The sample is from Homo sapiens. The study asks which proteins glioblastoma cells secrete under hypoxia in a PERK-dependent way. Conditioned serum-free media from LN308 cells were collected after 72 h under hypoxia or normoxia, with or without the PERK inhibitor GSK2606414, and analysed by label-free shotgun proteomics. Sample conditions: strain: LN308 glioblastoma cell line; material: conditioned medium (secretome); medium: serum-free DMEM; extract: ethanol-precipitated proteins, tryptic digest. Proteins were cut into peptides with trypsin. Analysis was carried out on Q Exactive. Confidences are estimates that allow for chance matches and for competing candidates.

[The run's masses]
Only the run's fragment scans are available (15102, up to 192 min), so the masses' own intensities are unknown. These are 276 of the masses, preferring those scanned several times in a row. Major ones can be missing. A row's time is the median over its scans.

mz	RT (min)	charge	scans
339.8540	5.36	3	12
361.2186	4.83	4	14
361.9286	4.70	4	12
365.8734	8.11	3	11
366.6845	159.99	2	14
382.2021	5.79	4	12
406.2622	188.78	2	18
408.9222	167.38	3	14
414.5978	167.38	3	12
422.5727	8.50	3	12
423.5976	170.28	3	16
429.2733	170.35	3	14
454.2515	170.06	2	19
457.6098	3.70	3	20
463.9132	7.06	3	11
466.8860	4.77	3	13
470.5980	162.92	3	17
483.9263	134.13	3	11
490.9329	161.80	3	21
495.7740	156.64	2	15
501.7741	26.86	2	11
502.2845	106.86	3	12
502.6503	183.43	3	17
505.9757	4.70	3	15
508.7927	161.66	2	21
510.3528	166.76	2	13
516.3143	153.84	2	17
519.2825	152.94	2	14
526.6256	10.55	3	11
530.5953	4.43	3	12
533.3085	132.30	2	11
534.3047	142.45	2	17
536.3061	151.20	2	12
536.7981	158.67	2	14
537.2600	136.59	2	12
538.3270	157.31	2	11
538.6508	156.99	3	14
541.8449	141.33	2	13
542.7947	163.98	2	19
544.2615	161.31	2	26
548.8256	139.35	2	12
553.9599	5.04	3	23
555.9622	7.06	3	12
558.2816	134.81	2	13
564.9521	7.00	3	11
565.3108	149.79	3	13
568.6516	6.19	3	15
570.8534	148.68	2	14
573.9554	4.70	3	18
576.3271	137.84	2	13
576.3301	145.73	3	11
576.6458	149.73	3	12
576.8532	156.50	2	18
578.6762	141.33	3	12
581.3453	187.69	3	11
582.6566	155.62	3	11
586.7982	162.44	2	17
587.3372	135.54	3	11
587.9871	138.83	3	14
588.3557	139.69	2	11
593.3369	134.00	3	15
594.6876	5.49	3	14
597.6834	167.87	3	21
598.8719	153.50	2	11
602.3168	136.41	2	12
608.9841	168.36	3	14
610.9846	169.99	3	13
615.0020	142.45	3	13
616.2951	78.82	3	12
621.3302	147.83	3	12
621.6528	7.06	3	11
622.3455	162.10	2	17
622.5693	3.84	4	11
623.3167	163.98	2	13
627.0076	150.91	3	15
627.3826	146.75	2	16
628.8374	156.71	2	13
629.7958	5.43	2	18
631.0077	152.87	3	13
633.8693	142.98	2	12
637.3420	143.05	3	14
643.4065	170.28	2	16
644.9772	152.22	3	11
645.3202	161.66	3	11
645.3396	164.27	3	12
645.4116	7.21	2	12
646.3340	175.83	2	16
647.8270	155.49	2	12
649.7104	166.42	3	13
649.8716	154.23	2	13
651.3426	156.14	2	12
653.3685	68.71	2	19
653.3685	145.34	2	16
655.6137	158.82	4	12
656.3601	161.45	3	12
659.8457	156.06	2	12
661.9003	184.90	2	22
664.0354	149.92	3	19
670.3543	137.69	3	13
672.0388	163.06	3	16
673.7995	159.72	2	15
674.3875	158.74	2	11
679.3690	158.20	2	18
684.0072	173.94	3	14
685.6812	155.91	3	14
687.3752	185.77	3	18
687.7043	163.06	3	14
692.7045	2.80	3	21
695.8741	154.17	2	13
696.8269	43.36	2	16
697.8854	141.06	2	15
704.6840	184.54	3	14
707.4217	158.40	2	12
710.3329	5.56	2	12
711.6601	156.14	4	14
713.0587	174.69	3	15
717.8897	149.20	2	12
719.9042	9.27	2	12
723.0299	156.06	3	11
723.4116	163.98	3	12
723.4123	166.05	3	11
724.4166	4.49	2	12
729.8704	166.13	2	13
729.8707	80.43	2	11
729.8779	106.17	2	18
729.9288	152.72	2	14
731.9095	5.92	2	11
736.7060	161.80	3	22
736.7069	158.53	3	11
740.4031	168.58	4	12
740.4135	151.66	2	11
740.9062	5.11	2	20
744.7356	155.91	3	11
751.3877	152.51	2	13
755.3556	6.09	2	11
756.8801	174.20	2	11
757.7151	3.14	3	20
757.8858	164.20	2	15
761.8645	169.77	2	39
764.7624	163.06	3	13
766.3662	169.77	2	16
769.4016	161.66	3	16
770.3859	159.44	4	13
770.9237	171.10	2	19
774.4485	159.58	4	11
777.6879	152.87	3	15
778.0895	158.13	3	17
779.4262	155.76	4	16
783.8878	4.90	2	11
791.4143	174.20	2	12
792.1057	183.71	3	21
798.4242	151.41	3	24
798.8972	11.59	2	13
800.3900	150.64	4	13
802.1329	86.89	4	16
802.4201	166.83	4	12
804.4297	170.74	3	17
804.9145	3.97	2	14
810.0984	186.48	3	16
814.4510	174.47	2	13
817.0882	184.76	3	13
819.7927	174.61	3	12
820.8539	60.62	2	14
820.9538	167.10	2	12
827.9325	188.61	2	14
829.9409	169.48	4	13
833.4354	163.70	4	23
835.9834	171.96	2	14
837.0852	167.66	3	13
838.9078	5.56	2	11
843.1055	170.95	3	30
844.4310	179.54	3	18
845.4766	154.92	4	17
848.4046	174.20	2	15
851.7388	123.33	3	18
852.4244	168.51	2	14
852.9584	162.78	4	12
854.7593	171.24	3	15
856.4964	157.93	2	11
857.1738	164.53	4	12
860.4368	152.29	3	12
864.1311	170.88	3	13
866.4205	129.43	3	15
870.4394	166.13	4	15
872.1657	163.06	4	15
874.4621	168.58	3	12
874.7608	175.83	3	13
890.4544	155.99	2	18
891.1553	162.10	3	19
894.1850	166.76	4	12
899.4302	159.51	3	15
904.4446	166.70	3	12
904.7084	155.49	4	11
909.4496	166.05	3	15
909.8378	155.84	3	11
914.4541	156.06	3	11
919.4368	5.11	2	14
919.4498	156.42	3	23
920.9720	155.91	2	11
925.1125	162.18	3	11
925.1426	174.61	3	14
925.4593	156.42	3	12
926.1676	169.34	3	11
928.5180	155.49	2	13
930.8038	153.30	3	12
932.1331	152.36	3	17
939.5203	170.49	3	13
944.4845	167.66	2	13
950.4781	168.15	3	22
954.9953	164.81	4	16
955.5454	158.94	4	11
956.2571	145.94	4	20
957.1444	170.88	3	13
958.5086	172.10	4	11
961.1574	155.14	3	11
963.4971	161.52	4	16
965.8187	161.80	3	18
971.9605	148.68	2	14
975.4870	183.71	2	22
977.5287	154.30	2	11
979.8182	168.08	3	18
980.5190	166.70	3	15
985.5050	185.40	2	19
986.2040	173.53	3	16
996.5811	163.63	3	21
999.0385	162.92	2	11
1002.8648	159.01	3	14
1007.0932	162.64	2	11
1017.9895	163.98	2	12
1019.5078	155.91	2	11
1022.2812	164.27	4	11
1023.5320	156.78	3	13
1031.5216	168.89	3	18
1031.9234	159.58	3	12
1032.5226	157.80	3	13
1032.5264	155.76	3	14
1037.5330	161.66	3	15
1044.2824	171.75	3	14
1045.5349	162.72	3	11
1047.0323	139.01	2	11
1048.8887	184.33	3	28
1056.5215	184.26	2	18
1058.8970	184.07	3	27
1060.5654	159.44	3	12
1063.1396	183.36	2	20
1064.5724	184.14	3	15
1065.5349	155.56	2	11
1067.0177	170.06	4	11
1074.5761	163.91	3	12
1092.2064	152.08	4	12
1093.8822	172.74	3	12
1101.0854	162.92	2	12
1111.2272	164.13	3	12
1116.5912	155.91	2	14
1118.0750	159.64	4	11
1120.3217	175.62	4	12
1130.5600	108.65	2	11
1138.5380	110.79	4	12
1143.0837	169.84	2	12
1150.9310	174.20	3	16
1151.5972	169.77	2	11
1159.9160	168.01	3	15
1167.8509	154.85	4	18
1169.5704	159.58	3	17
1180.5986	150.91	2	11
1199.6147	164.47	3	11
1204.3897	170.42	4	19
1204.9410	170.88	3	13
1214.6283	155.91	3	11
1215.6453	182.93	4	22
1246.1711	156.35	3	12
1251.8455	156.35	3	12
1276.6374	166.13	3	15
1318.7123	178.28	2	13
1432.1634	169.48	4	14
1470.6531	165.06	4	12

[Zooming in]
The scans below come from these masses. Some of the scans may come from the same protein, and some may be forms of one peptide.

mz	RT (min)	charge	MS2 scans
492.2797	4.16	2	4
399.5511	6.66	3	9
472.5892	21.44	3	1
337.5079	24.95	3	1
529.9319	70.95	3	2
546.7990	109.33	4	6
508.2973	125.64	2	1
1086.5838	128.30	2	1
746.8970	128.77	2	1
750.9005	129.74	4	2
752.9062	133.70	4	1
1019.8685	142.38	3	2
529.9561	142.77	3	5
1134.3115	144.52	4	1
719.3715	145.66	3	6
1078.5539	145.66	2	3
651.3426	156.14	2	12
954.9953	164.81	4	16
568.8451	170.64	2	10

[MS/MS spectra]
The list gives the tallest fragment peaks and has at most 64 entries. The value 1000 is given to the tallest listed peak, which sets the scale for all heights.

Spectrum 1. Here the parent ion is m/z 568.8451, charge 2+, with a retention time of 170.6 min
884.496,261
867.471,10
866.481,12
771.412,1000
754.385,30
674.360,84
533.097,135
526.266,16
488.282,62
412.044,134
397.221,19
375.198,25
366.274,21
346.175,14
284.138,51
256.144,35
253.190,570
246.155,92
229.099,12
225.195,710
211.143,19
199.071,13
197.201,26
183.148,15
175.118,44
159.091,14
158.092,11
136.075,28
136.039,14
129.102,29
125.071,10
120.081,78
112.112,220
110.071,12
Ion assignments:
175.118 y1
246.155 y2
375.198 y3
488.282 y4
674.360 y5
771.412 y6
884.496 y7
253.190 b2
366.274 b3
158.092 y1-NH3
754.385 y6-NH3
866.481 y7-H2O
867.471 y7-NH3
112.112 a1
225.195 a2
183.148 internal-LP-CO
211.143 internal-LP
256.144 internal-PW-CO
284.138 internal-PW
397.221 internal-LPW
526.266 internal-PWLE
159.091 W immonium
Ranking: {"(+26)-LLLPWLEAR": "80%"}

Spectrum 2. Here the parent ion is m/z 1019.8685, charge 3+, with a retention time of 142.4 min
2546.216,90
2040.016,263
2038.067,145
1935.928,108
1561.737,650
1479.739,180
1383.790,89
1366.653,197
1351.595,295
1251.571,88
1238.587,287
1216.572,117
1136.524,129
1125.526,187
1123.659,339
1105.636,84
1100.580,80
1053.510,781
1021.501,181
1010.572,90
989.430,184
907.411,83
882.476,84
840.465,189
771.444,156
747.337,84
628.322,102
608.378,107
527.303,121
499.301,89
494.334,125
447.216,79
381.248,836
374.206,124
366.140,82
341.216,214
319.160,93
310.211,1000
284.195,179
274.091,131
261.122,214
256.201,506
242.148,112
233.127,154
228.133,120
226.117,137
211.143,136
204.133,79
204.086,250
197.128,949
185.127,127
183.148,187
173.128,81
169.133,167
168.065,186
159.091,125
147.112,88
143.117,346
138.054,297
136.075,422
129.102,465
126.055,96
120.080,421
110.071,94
Ion assignments:
147.112 y1
204.133 y2
319.160 y3
447.216 y4
747.337 y6
989.430 y8
1351.595 y11
1561.737 y13
284.195 b2
341.216 b3
882.476 b7
1010.572 b8
1123.659 b9
1383.790 b11
129.102 y1-H2O
1105.636 b9-H2O
143.117 a1
256.201 a2
374.206 internal-IPY
120.080 F immonium
136.075 Y immonium
159.091 W immonium
Ranking: {"(cam)-LLGWIQNKIPYLPITNFNQNWQDGK": "70%"}

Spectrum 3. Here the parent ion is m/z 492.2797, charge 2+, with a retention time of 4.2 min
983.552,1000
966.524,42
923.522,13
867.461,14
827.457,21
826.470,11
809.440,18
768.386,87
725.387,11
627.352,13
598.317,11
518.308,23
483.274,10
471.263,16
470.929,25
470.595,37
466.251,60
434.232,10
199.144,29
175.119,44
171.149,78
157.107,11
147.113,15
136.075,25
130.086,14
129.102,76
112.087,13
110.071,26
Ion assignments:
175.119 y1
466.251 y4
199.144 b2
518.308 b4
809.440 b7
157.107 y1-H2O
768.386 y6-NH3
867.461 y7-NH3
434.232 y7-NH3++
171.149 a2
483.274 precursor-H2O++
983.552 precursor
110.071 H immonium
112.087 R-NH3 immonium
136.075 Y immonium
Ranking: {"VVYRPHGR": "90%"}

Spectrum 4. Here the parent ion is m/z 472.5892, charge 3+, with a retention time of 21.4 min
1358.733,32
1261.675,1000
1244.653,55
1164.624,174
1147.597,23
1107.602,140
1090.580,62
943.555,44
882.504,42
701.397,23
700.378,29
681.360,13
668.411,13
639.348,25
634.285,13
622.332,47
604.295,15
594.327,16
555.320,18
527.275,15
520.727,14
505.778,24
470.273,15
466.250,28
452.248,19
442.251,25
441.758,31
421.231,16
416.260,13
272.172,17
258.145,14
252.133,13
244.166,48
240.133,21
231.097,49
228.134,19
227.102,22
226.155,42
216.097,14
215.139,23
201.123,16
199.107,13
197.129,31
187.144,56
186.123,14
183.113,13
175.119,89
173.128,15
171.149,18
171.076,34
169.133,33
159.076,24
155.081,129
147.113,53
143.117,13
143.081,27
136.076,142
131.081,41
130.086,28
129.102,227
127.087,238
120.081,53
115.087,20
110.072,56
Ion assignments:
175.119 y1
700.378 y7
505.778 y10++
1107.602 y11
1164.624 y12
1261.675 y13
421.231 y13+++
1358.733 y14
155.081 b2
252.133 b3
1090.580 y11-NH3
1147.597 y12-NH3
1244.653 y13-NH3
622.332 y13-H2O++
127.087 a2
240.133 internal-SGI-H2O
258.145 internal-SGI
Ranking: {"GPPGPPGRPGNSGIR": "99%"}

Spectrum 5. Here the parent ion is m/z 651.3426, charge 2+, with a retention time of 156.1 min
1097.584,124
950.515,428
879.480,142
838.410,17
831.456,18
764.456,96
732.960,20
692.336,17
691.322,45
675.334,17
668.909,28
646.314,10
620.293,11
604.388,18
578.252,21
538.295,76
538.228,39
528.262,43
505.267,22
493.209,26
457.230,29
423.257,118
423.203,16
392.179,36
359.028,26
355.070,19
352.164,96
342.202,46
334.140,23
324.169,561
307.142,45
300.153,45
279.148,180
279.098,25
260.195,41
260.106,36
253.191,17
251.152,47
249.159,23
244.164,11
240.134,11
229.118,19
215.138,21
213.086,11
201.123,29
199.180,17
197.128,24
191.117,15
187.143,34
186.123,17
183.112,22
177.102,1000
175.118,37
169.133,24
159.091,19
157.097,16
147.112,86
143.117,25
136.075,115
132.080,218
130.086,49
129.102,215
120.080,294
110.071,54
Ion assignments:
147.112 y1
260.195 y2
423.257 y3
764.456 y6
879.480 y7
950.515 y8
1097.584 y9
352.164 b2
423.203 b3
538.228 b4
129.102 y1-H2O
130.086 y1-NH3
177.102 a1
324.169 a2
201.123 internal-DL-CO
229.118 internal-DL
279.098 internal-DY
300.153 internal-ADL
334.140 internal-FAD
342.202 internal-DLL
392.179 internal-LDY
457.230 internal-DLLD
505.267 internal-LLDY
120.080 F immonium
136.075 Y immonium
Ranking: {"(cam)-FFADLLDYIK": "85%"}

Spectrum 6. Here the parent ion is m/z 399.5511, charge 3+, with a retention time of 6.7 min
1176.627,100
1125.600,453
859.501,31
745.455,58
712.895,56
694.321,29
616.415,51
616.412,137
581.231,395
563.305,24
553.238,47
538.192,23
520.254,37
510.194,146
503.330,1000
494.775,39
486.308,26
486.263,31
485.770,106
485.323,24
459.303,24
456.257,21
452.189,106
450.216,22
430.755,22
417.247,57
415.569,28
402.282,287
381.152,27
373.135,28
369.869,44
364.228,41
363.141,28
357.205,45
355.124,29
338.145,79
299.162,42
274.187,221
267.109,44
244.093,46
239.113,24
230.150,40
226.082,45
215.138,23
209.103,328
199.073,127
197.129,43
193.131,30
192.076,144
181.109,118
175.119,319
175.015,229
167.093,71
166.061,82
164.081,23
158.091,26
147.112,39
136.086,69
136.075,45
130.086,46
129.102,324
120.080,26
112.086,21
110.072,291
Ion assignments:
175.119 y1
274.187 y2
402.282 y3
503.330 y4
616.415 y5
745.455 y6
859.501 y7
494.775 y8++
1125.600 y9
563.305 y9++
209.103 b2
338.145 b3
452.189 b4
581.231 b5
694.321 b6
158.091 y1-NH3
193.131 y3-NH3++
485.323 y4-H2O
486.308 y4-NH3
364.228 y6-H2O++
485.770 y8-H2O++
486.263 y8-NH3++
181.109 a2
553.238 a5
197.129 internal-IT-H2O
215.138 internal-IT
226.082 internal-EN-H2O
230.150 internal-TK
239.113 internal-HE-CO
244.093 internal-EN
267.109 internal-HE
355.124 internal-ENE-H2O
363.141 internal-HEN-H2O
373.135 internal-ENE
381.152 internal-HEN
510.194 internal-HENE
110.072 H immonium
112.086 R-NH3 immonium
Ranking: {"AHENEITKVR": "99%"}

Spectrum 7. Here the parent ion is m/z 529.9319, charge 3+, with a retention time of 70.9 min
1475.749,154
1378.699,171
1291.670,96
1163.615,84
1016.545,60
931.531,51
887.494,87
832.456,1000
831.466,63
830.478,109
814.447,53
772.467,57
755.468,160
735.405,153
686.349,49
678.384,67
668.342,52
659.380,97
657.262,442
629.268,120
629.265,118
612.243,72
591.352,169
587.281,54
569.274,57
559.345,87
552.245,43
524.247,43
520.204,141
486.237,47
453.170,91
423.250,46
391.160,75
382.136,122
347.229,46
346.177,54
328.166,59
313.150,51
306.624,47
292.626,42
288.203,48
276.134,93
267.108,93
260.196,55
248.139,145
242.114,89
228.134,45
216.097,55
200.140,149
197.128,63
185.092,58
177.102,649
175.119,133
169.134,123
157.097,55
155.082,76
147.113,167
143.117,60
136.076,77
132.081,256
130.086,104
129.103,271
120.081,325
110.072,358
Ion assignments:
147.113 y1
347.229 y3
591.352 y5
678.384 y6
735.405 y7
832.456 y8
931.531 y9
276.134 b2
391.160 b3
520.204 b4
657.262 b5
129.103 y1-H2O
130.086 y1-NH3
814.447 y8-H2O
177.102 a1
248.139 a2
629.268 a5
155.082 internal-PG
157.097 internal-SP-CO
169.134 internal-VP-CO
185.092 internal-SP
197.128 internal-VP
242.114 internal-PGS
267.108 internal-EH
328.166 internal-PFT-H2O
346.177 internal-PFT
382.136 internal-DEH
453.170 internal-ADEH
486.237 internal-PGSPF
587.281 internal-PGSPFT
110.072 H immonium
120.081 F immonium
Ranking: {"(cam)-FADEHVPGSPFTVK": "75%"}

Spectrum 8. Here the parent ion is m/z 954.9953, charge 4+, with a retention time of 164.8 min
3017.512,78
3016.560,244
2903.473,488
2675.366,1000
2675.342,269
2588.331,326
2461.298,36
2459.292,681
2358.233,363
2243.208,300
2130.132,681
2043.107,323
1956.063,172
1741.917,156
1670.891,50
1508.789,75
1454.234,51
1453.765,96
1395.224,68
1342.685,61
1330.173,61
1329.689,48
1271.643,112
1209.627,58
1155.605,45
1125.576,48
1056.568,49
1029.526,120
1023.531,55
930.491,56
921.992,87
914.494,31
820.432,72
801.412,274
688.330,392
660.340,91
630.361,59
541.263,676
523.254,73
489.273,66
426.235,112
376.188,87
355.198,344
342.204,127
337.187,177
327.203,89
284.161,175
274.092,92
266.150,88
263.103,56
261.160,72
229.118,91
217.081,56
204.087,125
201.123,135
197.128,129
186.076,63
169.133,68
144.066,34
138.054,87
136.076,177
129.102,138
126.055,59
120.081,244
Ion assignments:
630.361 y5
1271.643 y11
1342.685 y12
1670.891 y15
1741.917 y16
921.992 y17++
1956.063 y18
2043.107 y19
2130.132 y20
2243.208 y21
2358.233 y22
2459.292 y23
820.432 y23+++
2588.331 y24
2675.366 y25
2903.473 y27
3016.560 y28
1508.789 y28++
197.128 b2
284.161 b3
355.198 b4
426.235 b5
541.263 b6
688.330 b7
801.412 b8
914.494 b9
1029.526 b10
129.102 y1-H2O
1056.568 y20-H2O++
266.150 b3-H2O
337.187 b4-H2O
523.254 b6-H2O
169.133 a2
327.203 a4
660.340 a7
201.123 internal-IS
217.081 internal-SE
229.118 internal-LD
261.160 internal-FL
263.103 internal-DF
342.204 internal-LLD
376.188 internal-DFL
489.273 internal-DFLL
120.081 F immonium
Ranking: {"(+26)-LGSAADFLLDISETDLSSLTASIKAPSGRDEPC(cam)LLK": "90%"}

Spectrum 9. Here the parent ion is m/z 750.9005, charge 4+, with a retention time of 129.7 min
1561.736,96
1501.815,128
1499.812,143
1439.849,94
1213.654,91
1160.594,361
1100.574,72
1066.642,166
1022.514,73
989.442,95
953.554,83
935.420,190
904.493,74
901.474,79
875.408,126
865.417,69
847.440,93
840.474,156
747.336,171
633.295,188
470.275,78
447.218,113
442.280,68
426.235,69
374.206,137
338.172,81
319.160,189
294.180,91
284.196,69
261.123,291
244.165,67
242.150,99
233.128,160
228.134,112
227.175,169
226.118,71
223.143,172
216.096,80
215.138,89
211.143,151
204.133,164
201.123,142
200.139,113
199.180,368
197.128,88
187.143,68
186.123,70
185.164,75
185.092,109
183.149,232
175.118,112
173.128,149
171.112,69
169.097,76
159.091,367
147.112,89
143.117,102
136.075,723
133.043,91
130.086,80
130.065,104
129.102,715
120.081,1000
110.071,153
Ion assignments:
147.112 y1
204.133 y2
319.160 y3
447.218 y4
633.295 y5
747.336 y6
989.442 y8
1561.736 y13
227.175 b2
284.196 b3
470.275 b4
953.554 b8
1066.642 b9
1439.849 b12
129.102 y1-H2O
130.086 y1-NH3
186.123 y2-H2O
199.180 a2
442.280 a4
143.117 internal-LG-CO
171.112 internal-LG
183.149 internal-IP-CO
187.143 internal-IT-CO
197.128 internal-IT-H2O
211.143 internal-IP
215.138 internal-IT
216.096 internal-TN
233.128 internal-PY-CO
242.150 internal-IQ
261.123 internal-PY
374.206 internal-IPY
426.235 internal-PITN
120.081 F immonium
136.075 Y immonium
159.091 W immonium
Ranking: {"LLGWIQNKIPYLPITNFNQNWQDGK": "99%"}

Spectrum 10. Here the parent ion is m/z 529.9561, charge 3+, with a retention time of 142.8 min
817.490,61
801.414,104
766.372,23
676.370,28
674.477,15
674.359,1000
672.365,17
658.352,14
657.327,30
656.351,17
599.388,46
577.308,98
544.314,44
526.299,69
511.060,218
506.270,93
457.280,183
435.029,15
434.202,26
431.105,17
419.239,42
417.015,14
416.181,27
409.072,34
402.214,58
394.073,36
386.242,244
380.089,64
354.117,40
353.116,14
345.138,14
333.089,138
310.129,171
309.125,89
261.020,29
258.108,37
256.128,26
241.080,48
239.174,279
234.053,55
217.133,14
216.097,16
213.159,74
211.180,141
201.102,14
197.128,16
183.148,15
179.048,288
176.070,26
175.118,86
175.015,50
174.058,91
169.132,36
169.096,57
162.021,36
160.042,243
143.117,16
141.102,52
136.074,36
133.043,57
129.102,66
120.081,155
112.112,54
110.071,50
Ion assignments:
175.118 y1
419.239 y3
506.270 y4
577.308 y5
674.359 y6
239.174 b2
386.242 b3
457.280 b4
544.314 b5
672.365 b6
801.414 b7
402.214 y3-NH3
656.351 y6-H2O
657.327 y6-NH3
526.299 b5-H2O
211.180 a2
141.102 internal-PA-CO
169.096 internal-PA
216.097 internal-SQ
256.128 internal-PAS
258.108 internal-QE
345.138 internal-SQE
434.202 internal-FASQ
120.081 F immonium
Ranking: {"(+26)-VLFASQEIPASPFR": "90%"}

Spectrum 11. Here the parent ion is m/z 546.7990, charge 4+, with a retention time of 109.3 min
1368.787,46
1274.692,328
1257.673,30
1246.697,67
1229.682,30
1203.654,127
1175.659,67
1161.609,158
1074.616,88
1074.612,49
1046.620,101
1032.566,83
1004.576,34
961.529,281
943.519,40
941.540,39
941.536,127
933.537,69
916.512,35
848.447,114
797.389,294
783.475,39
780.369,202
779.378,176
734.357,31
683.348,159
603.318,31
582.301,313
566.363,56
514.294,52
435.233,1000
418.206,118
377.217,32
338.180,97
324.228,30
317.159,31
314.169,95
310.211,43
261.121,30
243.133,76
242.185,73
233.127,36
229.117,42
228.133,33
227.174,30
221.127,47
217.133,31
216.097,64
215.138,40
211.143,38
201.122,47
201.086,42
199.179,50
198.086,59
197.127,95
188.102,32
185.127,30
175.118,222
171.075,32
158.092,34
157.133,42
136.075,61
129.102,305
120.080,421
Ion assignments:
175.118 y1
338.180 y2
435.233 y3
582.301 y4
683.348 y5
797.389 y6
603.318 y15+++
377.217 b3
848.447 b7
961.529 b8
1074.616 b9
1203.654 b10
1274.692 b11
158.092 y1-NH3
418.206 y3-NH3
779.378 y6-H2O
780.369 y6-NH3
943.519 b8-H2O
1257.673 b11-NH3
933.537 a8
1046.620 a9
1175.659 a10
1246.697 a11
157.133 internal-AI-CO
185.127 internal-AI
188.102 internal-NT-CO
198.086 internal-NT-H2O
199.179 internal-II-CO
201.086 internal-EA
201.122 internal-VE-CO
215.138 internal-IE-CO
216.097 internal-NT
227.174 internal-II
228.133 internal-IN
229.117 internal-VE
233.127 internal-PY-CO
243.133 internal-IE
261.121 internal-PY
314.169 internal-IEA
120.080 F immonium
136.075 Y immonium
Ranking: {"KFTKVEDIIEAINTFPYR": "99%"}

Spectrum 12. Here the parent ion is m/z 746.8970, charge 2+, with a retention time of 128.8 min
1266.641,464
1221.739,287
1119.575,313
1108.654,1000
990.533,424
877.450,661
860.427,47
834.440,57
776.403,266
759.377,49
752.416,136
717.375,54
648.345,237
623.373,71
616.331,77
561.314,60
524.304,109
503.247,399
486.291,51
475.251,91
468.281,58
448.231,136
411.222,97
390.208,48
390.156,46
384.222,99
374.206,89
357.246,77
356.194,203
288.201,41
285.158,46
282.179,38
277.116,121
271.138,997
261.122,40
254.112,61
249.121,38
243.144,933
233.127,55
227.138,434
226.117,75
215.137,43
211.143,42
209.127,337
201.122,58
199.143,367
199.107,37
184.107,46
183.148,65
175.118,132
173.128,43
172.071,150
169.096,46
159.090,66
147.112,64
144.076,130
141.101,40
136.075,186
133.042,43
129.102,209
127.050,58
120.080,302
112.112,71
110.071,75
Ion assignments:
175.118 y1
288.201 y2
448.231 y3
561.314 y4
648.345 y5
776.403 y6
877.450 y7
990.533 y8
1119.575 y9
1266.641 y10
227.138 b2
374.206 b3
503.247 b4
616.331 b5
717.375 b6
759.377 y6-NH3
860.427 y7-NH3
209.127 b2-H2O
356.194 b3-H2O
112.112 a1
199.143 a2
475.251 a4
173.128 internal-SI-CO
201.122 internal-SI
215.137 internal-LT
249.121 internal-FE-CO
277.116 internal-FE
120.080 F immonium
133.042 C(cam) immonium
Ranking: {"(+26)-ISFELTQSIC(cam)LR": "85%"}

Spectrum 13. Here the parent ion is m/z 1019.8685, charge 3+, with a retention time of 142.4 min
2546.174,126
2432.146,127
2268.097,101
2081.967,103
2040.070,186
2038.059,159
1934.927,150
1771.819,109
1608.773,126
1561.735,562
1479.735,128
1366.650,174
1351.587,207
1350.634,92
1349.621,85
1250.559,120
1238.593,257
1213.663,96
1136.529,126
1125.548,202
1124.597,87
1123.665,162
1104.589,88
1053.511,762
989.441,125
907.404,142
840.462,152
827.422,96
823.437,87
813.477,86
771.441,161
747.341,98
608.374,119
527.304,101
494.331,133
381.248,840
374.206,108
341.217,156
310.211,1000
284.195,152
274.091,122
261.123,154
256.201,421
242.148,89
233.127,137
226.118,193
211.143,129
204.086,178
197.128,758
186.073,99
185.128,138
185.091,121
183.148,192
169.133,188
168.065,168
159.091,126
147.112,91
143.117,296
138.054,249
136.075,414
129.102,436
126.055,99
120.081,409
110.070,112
Ion assignments:
147.112 y1
747.341 y6
989.441 y8
1136.529 y9
1250.559 y10
1351.587 y11
1561.735 y13
1934.927 y16
284.195 b2
341.217 b3
527.304 b4
1123.665 b9
129.102 y1-H2O
143.117 a1
256.201 a2
374.206 internal-IPY
120.081 F immonium
136.075 Y immonium
159.091 W immonium
Ranking: {"(cam)-LLGWIQNKIPYLPITNFNQNWQDGK": "40%"}

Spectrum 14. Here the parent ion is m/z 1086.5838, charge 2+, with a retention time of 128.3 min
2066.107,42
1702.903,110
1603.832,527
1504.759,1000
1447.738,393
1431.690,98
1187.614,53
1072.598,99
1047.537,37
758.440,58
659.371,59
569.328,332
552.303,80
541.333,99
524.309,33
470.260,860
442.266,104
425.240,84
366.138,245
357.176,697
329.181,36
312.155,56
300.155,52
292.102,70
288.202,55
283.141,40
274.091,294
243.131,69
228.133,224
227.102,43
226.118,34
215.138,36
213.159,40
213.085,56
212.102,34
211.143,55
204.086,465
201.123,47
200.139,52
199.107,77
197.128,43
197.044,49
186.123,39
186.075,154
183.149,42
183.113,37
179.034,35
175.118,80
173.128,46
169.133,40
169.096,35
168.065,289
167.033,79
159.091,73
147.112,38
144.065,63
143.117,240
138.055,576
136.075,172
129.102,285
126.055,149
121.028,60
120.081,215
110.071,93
Ion assignments:
175.118 y1
288.202 y2
659.371 y5
758.440 y6
1072.598 y9
1187.614 y10
1447.738 y12
1504.759 y13
1603.832 y14
1702.903 y15
228.133 b2
357.176 b3
470.260 b4
569.328 b5
143.117 a1
200.139 a2
329.181 a3
442.266 a4
541.333 a5
173.128 internal-TV-CO
183.113 internal-TV-H2O
201.123 internal-TV
213.159 internal-LV
215.138 internal-EL-CO
243.131 internal-EL
300.155 internal-GEL
136.075 Y immonium
Ranking: {"(cam)-LGELVVGPYDNTVVLEELR": "70%"}

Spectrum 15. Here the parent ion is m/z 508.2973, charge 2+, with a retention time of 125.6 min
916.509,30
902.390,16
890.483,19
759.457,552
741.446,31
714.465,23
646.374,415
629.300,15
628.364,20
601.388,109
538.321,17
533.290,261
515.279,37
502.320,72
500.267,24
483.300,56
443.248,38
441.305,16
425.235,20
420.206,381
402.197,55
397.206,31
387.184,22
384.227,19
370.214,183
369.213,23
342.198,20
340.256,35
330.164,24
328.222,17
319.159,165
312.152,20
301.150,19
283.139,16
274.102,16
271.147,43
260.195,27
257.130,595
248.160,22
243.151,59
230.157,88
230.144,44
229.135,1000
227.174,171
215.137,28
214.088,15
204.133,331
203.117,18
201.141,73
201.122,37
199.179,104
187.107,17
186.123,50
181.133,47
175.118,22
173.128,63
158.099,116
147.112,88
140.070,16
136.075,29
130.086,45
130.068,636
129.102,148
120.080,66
Ion assignments:
147.112 y1
204.133 y2
319.159 y3
420.206 y4
533.290 y5
646.374 y6
759.457 y7
257.130 b2
370.214 b3
483.300 b4
129.102 y1-H2O
130.086 y1-NH3
186.123 y2-H2O
187.107 y2-NH3
301.150 y3-H2O
402.197 y4-H2O
515.279 y5-H2O
628.364 y6-H2O
741.446 y7-H2O
229.135 a2
199.179 internal-IL-CO
215.137 internal-IT
227.174 internal-IL
274.102 internal-TDG
312.152 internal-ITD-H2O
328.222 internal-LIT
330.164 internal-ITD
340.256 internal-ILI
387.184 internal-ITDG
441.305 internal-ILIT
443.248 internal-LITD
Ranking: {"(+26)-VMILITDGK": "80%"}

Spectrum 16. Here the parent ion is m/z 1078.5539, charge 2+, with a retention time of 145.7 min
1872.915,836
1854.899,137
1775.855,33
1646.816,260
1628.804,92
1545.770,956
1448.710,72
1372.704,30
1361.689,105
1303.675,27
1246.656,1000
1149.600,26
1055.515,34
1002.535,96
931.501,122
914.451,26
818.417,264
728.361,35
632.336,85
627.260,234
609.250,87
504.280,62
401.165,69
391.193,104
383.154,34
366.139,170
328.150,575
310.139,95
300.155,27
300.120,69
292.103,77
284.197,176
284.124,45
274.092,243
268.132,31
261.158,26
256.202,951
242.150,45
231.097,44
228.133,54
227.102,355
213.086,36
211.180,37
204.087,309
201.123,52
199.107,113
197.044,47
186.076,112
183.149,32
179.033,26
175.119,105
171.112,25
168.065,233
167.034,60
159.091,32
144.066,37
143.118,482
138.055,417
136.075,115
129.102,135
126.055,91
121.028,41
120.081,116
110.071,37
Ion assignments:
175.119 y1
391.193 y3
504.280 y4
632.336 y5
818.417 y6
931.501 y7
1002.535 y8
1149.600 y9
1246.656 y10
1361.689 y11
1448.710 y12
1545.770 y13
1646.816 y14
1775.855 y15
1872.915 y16
171.112 b1
284.197 b2
1628.804 y14-H2O
1854.899 y16-H2O
143.118 a1
256.202 a2
199.107 internal-TP
213.086 internal-DP
227.102 internal-PE
231.097 internal-ET
242.150 internal-QI
300.120 internal-PSD
310.139 internal-PET-H2O
328.150 internal-PET
401.165 internal-TPSD
627.260 internal-PETPSD
120.081 F immonium
159.091 W immonium
Ranking: {"(cam)-LLPETPSDPFAIWQITDR": "90%"}

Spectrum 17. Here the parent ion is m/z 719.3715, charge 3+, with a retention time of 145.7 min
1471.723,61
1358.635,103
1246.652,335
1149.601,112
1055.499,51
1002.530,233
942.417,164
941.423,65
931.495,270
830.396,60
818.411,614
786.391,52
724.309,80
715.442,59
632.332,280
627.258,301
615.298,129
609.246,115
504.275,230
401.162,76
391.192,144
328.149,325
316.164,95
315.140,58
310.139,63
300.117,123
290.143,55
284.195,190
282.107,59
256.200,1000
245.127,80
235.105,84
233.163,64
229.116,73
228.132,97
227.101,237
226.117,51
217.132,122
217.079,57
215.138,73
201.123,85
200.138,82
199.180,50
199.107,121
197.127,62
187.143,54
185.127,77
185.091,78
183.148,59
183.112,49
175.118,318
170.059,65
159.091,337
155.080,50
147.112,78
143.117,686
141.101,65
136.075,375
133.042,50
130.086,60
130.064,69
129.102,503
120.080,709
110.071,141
Same neutral mass as scan 16, in a different charge state and at about the same time. Shared peaks include that scan's y3, y4, y5, y6, y7, y8, y9 and y10.
Ion assignments:
175.118 y1
290.143 y2
391.192 y3
504.275 y4
632.332 y5
818.411 y6
931.495 y7
1002.530 y8
1149.601 y9
1246.652 y10
284.195 b2
143.117 a1
256.200 a2
185.091 internal-PS
185.127 internal-AI
187.143 internal-IT-CO
197.127 internal-IT-H2O
199.107 internal-TP
215.138 internal-IT
217.079 internal-TD
217.132 internal-PF-CO
227.101 internal-PE
245.127 internal-PF
282.107 internal-PSD-H2O
300.117 internal-PSD
310.139 internal-PET-H2O
316.164 internal-PFA
328.149 internal-PET
401.162 internal-TPSD
627.258 internal-PETPSD
120.080 F immonium
159.091 W immonium
Ranking: {"(cam)-LLPETPSDPFAIWQITDR": "70%"}

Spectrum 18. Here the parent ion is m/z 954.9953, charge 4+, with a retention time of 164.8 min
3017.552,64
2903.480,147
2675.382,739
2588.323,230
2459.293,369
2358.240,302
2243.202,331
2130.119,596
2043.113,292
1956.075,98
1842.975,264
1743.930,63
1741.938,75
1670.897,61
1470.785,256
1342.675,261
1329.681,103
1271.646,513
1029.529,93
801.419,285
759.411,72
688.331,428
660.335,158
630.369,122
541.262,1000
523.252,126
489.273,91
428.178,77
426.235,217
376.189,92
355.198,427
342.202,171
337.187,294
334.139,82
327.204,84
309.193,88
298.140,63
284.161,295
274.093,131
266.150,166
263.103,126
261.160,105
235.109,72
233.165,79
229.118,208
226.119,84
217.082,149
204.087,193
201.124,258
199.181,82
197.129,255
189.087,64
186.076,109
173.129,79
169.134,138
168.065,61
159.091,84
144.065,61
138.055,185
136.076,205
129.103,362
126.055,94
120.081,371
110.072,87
Same precursor as scan 8 and at about the same time. The peaks in common include scan 8's y19, y20, y21, y22, y23, y24, y25 and y27.
Ion assignments:
630.369 y5
759.411 y6
1271.646 y11
1342.675 y12
1470.785 y13
1670.897 y15
1741.938 y16
1842.975 y17
1956.075 y18
2043.113 y19
2130.119 y20
2243.202 y21
2358.240 y22
2459.293 y23
2588.323 y24
2675.382 y25
2903.480 y27
197.129 b2
284.161 b3
355.198 b4
426.235 b5
541.262 b6
688.331 b7
801.419 b8
1029.529 b10
129.103 y1-H2O
1329.681 y25-NH3++
266.150 b3-H2O
337.187 b4-H2O
523.252 b6-H2O
169.134 a2
327.204 a4
660.335 a7
173.129 internal-IS-CO
189.087 internal-SE-CO
201.124 internal-IS
217.082 internal-SE
229.118 internal-LD
233.165 internal-FL-CO
235.109 internal-DF-CO
261.160 internal-FL
263.103 internal-DF
334.139 internal-ADF
342.202 internal-LLD
376.189 internal-DFL
489.273 internal-DFLL
120.081 F immonium
Ranking: {"(+26)-LGSAADFLLDISETDLSSLTASIKAPSGRDEPC(cam)LLK": "90%"}

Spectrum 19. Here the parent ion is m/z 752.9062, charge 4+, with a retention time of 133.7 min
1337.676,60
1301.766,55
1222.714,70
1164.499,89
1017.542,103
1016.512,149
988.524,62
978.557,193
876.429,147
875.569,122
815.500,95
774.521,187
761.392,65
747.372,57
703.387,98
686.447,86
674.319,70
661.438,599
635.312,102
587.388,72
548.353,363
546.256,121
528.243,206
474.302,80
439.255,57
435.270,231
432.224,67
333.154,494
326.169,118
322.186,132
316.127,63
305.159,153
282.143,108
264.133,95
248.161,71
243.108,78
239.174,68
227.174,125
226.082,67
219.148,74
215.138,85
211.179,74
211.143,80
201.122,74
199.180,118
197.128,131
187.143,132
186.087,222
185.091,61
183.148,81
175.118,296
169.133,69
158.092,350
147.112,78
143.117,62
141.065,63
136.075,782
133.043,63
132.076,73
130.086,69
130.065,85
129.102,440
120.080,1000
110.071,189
Ion assignments:
175.118 y1
322.186 y2
435.270 y3
548.353 y4
661.438 y5
774.521 y6
875.569 y7
1222.714 y10
186.087 b2
333.154 b3
432.224 b4
674.319 b6
1301.766 y11-H2O
316.127 b3-NH3
158.092 a2
305.159 a3
183.148 internal-LP-CO
185.091 internal-PS
187.143 internal-TI-CO
197.128 internal-TI-H2O
199.180 internal-II-CO
211.143 internal-LP
215.138 internal-TI
227.174 internal-II
243.108 internal-NQ
264.133 internal-PPS-H2O
282.143 internal-PPS
546.256 internal-PPSYT
635.312 internal-PTADLH
110.071 H immonium
120.080 F immonium
136.075 Y immonium
Ranking: {"NAFVNQPTADLHPNGLPPSYTIILLFR": "90%"}

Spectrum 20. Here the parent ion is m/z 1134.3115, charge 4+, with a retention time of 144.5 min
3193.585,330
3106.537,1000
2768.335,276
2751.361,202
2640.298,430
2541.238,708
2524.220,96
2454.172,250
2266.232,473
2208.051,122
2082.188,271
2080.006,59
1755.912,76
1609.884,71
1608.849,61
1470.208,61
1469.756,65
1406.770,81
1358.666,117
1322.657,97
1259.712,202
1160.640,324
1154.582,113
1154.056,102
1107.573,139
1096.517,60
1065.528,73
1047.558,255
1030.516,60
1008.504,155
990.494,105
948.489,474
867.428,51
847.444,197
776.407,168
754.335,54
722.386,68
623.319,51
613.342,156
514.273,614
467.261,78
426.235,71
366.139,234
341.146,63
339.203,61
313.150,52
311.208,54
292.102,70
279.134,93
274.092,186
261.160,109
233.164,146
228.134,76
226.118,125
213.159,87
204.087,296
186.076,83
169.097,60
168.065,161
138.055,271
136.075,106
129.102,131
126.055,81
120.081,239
Ion assignments:
754.335 y6
867.428 y7
1358.666 y11
2208.051 y18
1154.056 y19++
2454.172 y20
2541.238 y21
2640.298 y22
2768.335 y23
1469.756 y25++
3106.537 y27
3193.585 y28
261.160 b2
623.319 b5
722.386 b6
2080.006 b20
129.102 y1-H2O
2524.220 y21-NH3
2751.361 y23-NH3
1322.657 b12-H2O
233.164 a2
169.097 internal-PA
226.118 internal-PAG
228.134 internal-QV
313.150 internal-SPAG
339.203 internal-PAGI
467.261 internal-PAGIQ
120.081 F immonium
136.075 Y immonium
Ranking: {"FIFNTVGGFDEISPAGIQVSFVQYSDEVKSEFKLNTYNDK as its M+1 isotope": "90%"}

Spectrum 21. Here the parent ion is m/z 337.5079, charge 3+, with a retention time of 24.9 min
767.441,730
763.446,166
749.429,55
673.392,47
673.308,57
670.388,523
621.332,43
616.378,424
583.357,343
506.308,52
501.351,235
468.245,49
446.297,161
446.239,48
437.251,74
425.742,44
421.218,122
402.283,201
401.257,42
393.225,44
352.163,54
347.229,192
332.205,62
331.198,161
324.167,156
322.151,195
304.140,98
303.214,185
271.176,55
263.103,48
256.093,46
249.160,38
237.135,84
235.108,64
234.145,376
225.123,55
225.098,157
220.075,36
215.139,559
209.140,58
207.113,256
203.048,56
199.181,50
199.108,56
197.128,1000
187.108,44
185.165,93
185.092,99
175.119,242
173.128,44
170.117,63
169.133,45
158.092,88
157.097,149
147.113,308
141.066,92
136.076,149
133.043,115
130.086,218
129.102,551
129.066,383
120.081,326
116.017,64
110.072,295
Ion assignments:
175.119 y1
303.214 y2
402.283 y3
501.351 y4
616.378 y5
763.446 y6
425.742 y7++
158.092 y1-NH3
133.043 a1
220.075 a2
120.081 F immonium
Ranking: {"C(cam)SFDVVKR": "99%"}

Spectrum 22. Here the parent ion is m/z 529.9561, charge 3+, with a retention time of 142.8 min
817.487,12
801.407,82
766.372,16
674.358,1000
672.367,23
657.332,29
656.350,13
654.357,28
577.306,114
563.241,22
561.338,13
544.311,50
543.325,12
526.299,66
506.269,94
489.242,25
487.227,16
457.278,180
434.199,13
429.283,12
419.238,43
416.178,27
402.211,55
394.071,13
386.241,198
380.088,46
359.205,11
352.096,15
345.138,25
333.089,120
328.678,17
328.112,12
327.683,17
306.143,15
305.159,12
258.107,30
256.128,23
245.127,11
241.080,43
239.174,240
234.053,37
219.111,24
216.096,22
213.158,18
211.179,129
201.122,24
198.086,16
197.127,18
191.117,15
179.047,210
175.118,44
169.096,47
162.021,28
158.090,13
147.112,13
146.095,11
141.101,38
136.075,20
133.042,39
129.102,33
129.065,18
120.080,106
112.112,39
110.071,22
The same precursor as scan 10 and at about the same time. The peaks in common include that scan's b5, b6, b7, y1, y3, y4, y5 and y6.
Ion assignments:
175.118 y1
419.238 y3
506.269 y4
577.306 y5
674.358 y6
239.174 b2
386.241 b3
457.278 b4
544.311 b5
672.367 b6
801.407 b7
158.090 y1-NH3
305.159 y2-NH3
402.211 y3-NH3
489.242 y4-NH3
245.127 y4-NH3++
656.350 y6-H2O
657.332 y6-NH3
328.678 y6-H2O++
526.299 b5-H2O
654.357 b6-H2O
211.179 a2
429.283 a4
141.101 internal-PA-CO
169.096 internal-PA
191.117 internal-FA-CO
198.086 internal-SQ-H2O
216.096 internal-SQ
219.111 internal-FA
256.128 internal-PAS
258.107 internal-QE
306.143 internal-FAS
345.138 internal-SQE
416.178 internal-ASQE
434.199 internal-FASQ
120.080 F immonium
Ranking: {"(+26)-VLFASQEIPASPFR": "90%"}

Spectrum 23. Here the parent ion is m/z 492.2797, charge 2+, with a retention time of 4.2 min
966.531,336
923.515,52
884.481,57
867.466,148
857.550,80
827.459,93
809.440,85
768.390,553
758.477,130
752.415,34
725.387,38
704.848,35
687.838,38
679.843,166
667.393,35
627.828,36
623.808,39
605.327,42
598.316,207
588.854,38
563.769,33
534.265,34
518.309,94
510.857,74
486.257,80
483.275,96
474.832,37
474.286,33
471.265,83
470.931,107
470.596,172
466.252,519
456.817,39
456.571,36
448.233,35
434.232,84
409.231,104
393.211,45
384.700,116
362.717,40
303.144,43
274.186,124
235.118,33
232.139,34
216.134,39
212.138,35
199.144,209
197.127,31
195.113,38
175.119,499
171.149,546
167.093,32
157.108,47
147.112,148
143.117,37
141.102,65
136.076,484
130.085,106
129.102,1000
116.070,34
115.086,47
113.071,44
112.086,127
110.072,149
Same precursor as scan 3 and at about the same time. Recurring here: that scan's b2, b4, b7, y1 and y4.
Ion assignments:
175.119 y1
232.139 y2
466.252 y4
393.211 y6++
884.481 y7
199.144 b2
518.309 b4
752.415 b6
809.440 b7
157.108 y1-H2O
605.327 y5-NH3
768.390 y6-NH3
384.700 y6-NH3++
434.232 y7-NH3++
171.149 a2
483.275 precursor-H2O++
235.118 internal-PH
110.072 H immonium
112.086 R-NH3 immonium
136.076 Y immonium
Ranking: {"VVYRPHGR": "95%"}

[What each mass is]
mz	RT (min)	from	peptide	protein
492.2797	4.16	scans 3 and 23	VVYRPHGR	COL12A1
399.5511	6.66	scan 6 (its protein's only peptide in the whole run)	AHENEITKVR	DCN (rests on one peptide)
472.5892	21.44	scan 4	GPPGPPGRPGNSGIR	COL12A1
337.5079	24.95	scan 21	C(cam)SFDVVKR	COPG1
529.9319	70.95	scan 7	(cam)-FADEHVPGSPFTVK (uncertain)	FLNB, if the peptide is right
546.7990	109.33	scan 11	KFTKVEDIIEAINTFPYR	COL12A1
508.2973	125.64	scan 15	(+26)-VMILITDGK (uncertain)	COL12A1, if the peptide is right
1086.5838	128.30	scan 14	(cam)-LGELVVGPYDNTVVLEELR (uncertain)	COL12A1, if the peptide is right
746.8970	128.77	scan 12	(+26)-ISFELTQSIC(cam)LR	COL12A1
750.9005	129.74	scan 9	LLGWIQNKIPYLPITNFNQNWQDGK	FLNB
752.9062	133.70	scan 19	NAFVNQPTADLHPNGLPPSYTIILLFR	COL12A1
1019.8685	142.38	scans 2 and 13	(cam)-LLGWIQNKIPYLPITNFNQNWQDGK (uncertain)	FLNB, if the peptide is right
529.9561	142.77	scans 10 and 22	(+26)-VLFASQEIPASPFR	FLNB
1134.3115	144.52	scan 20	FIFNTVGGFDEISPAGIQVSFVQYSDEVKSEFKLNTYNDK as its M+1 isotope	COL12A1
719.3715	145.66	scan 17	(cam)-LLPETPSDPFAIWQITDR (uncertain)	COL12A1, if the peptide is right
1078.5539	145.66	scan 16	(cam)-LLPETPSDPFAIWQITDR	COL12A1
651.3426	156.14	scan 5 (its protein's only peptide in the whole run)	(cam)-FFADLLDYIK	HPRT1 (rests on one peptide)
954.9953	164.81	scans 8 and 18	(+26)-LGSAADFLLDISETDLSSLTASIKAPSGRDEPC(cam)LLK	FLNB
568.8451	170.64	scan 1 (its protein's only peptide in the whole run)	(+26)-LLLPWLEAR (uncertain)	CLTC, if the peptide is right (rests on one peptide)

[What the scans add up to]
- Scans 3, 4, 11, 12, 16, 19, 20 and 23: 7 peptides of Collagen alpha-1(XII) chain (COL12A1, Q99715). These scans cover residues 496-513, 608-619, 1028-1035, 2345-2384, 2558-2602 and 3021-3035 of its 3063 residues. Scans 14, 15 and 17 may belong here too.
- Scans 8, 9, 10, 18 and 22: 3 peptides of Filamin-B (FLNB, O75369). These scans cover residues 145-169, 823-836 and 1920-1955 of its 2602 residues. Scans 2, 7 and 13 may belong here too.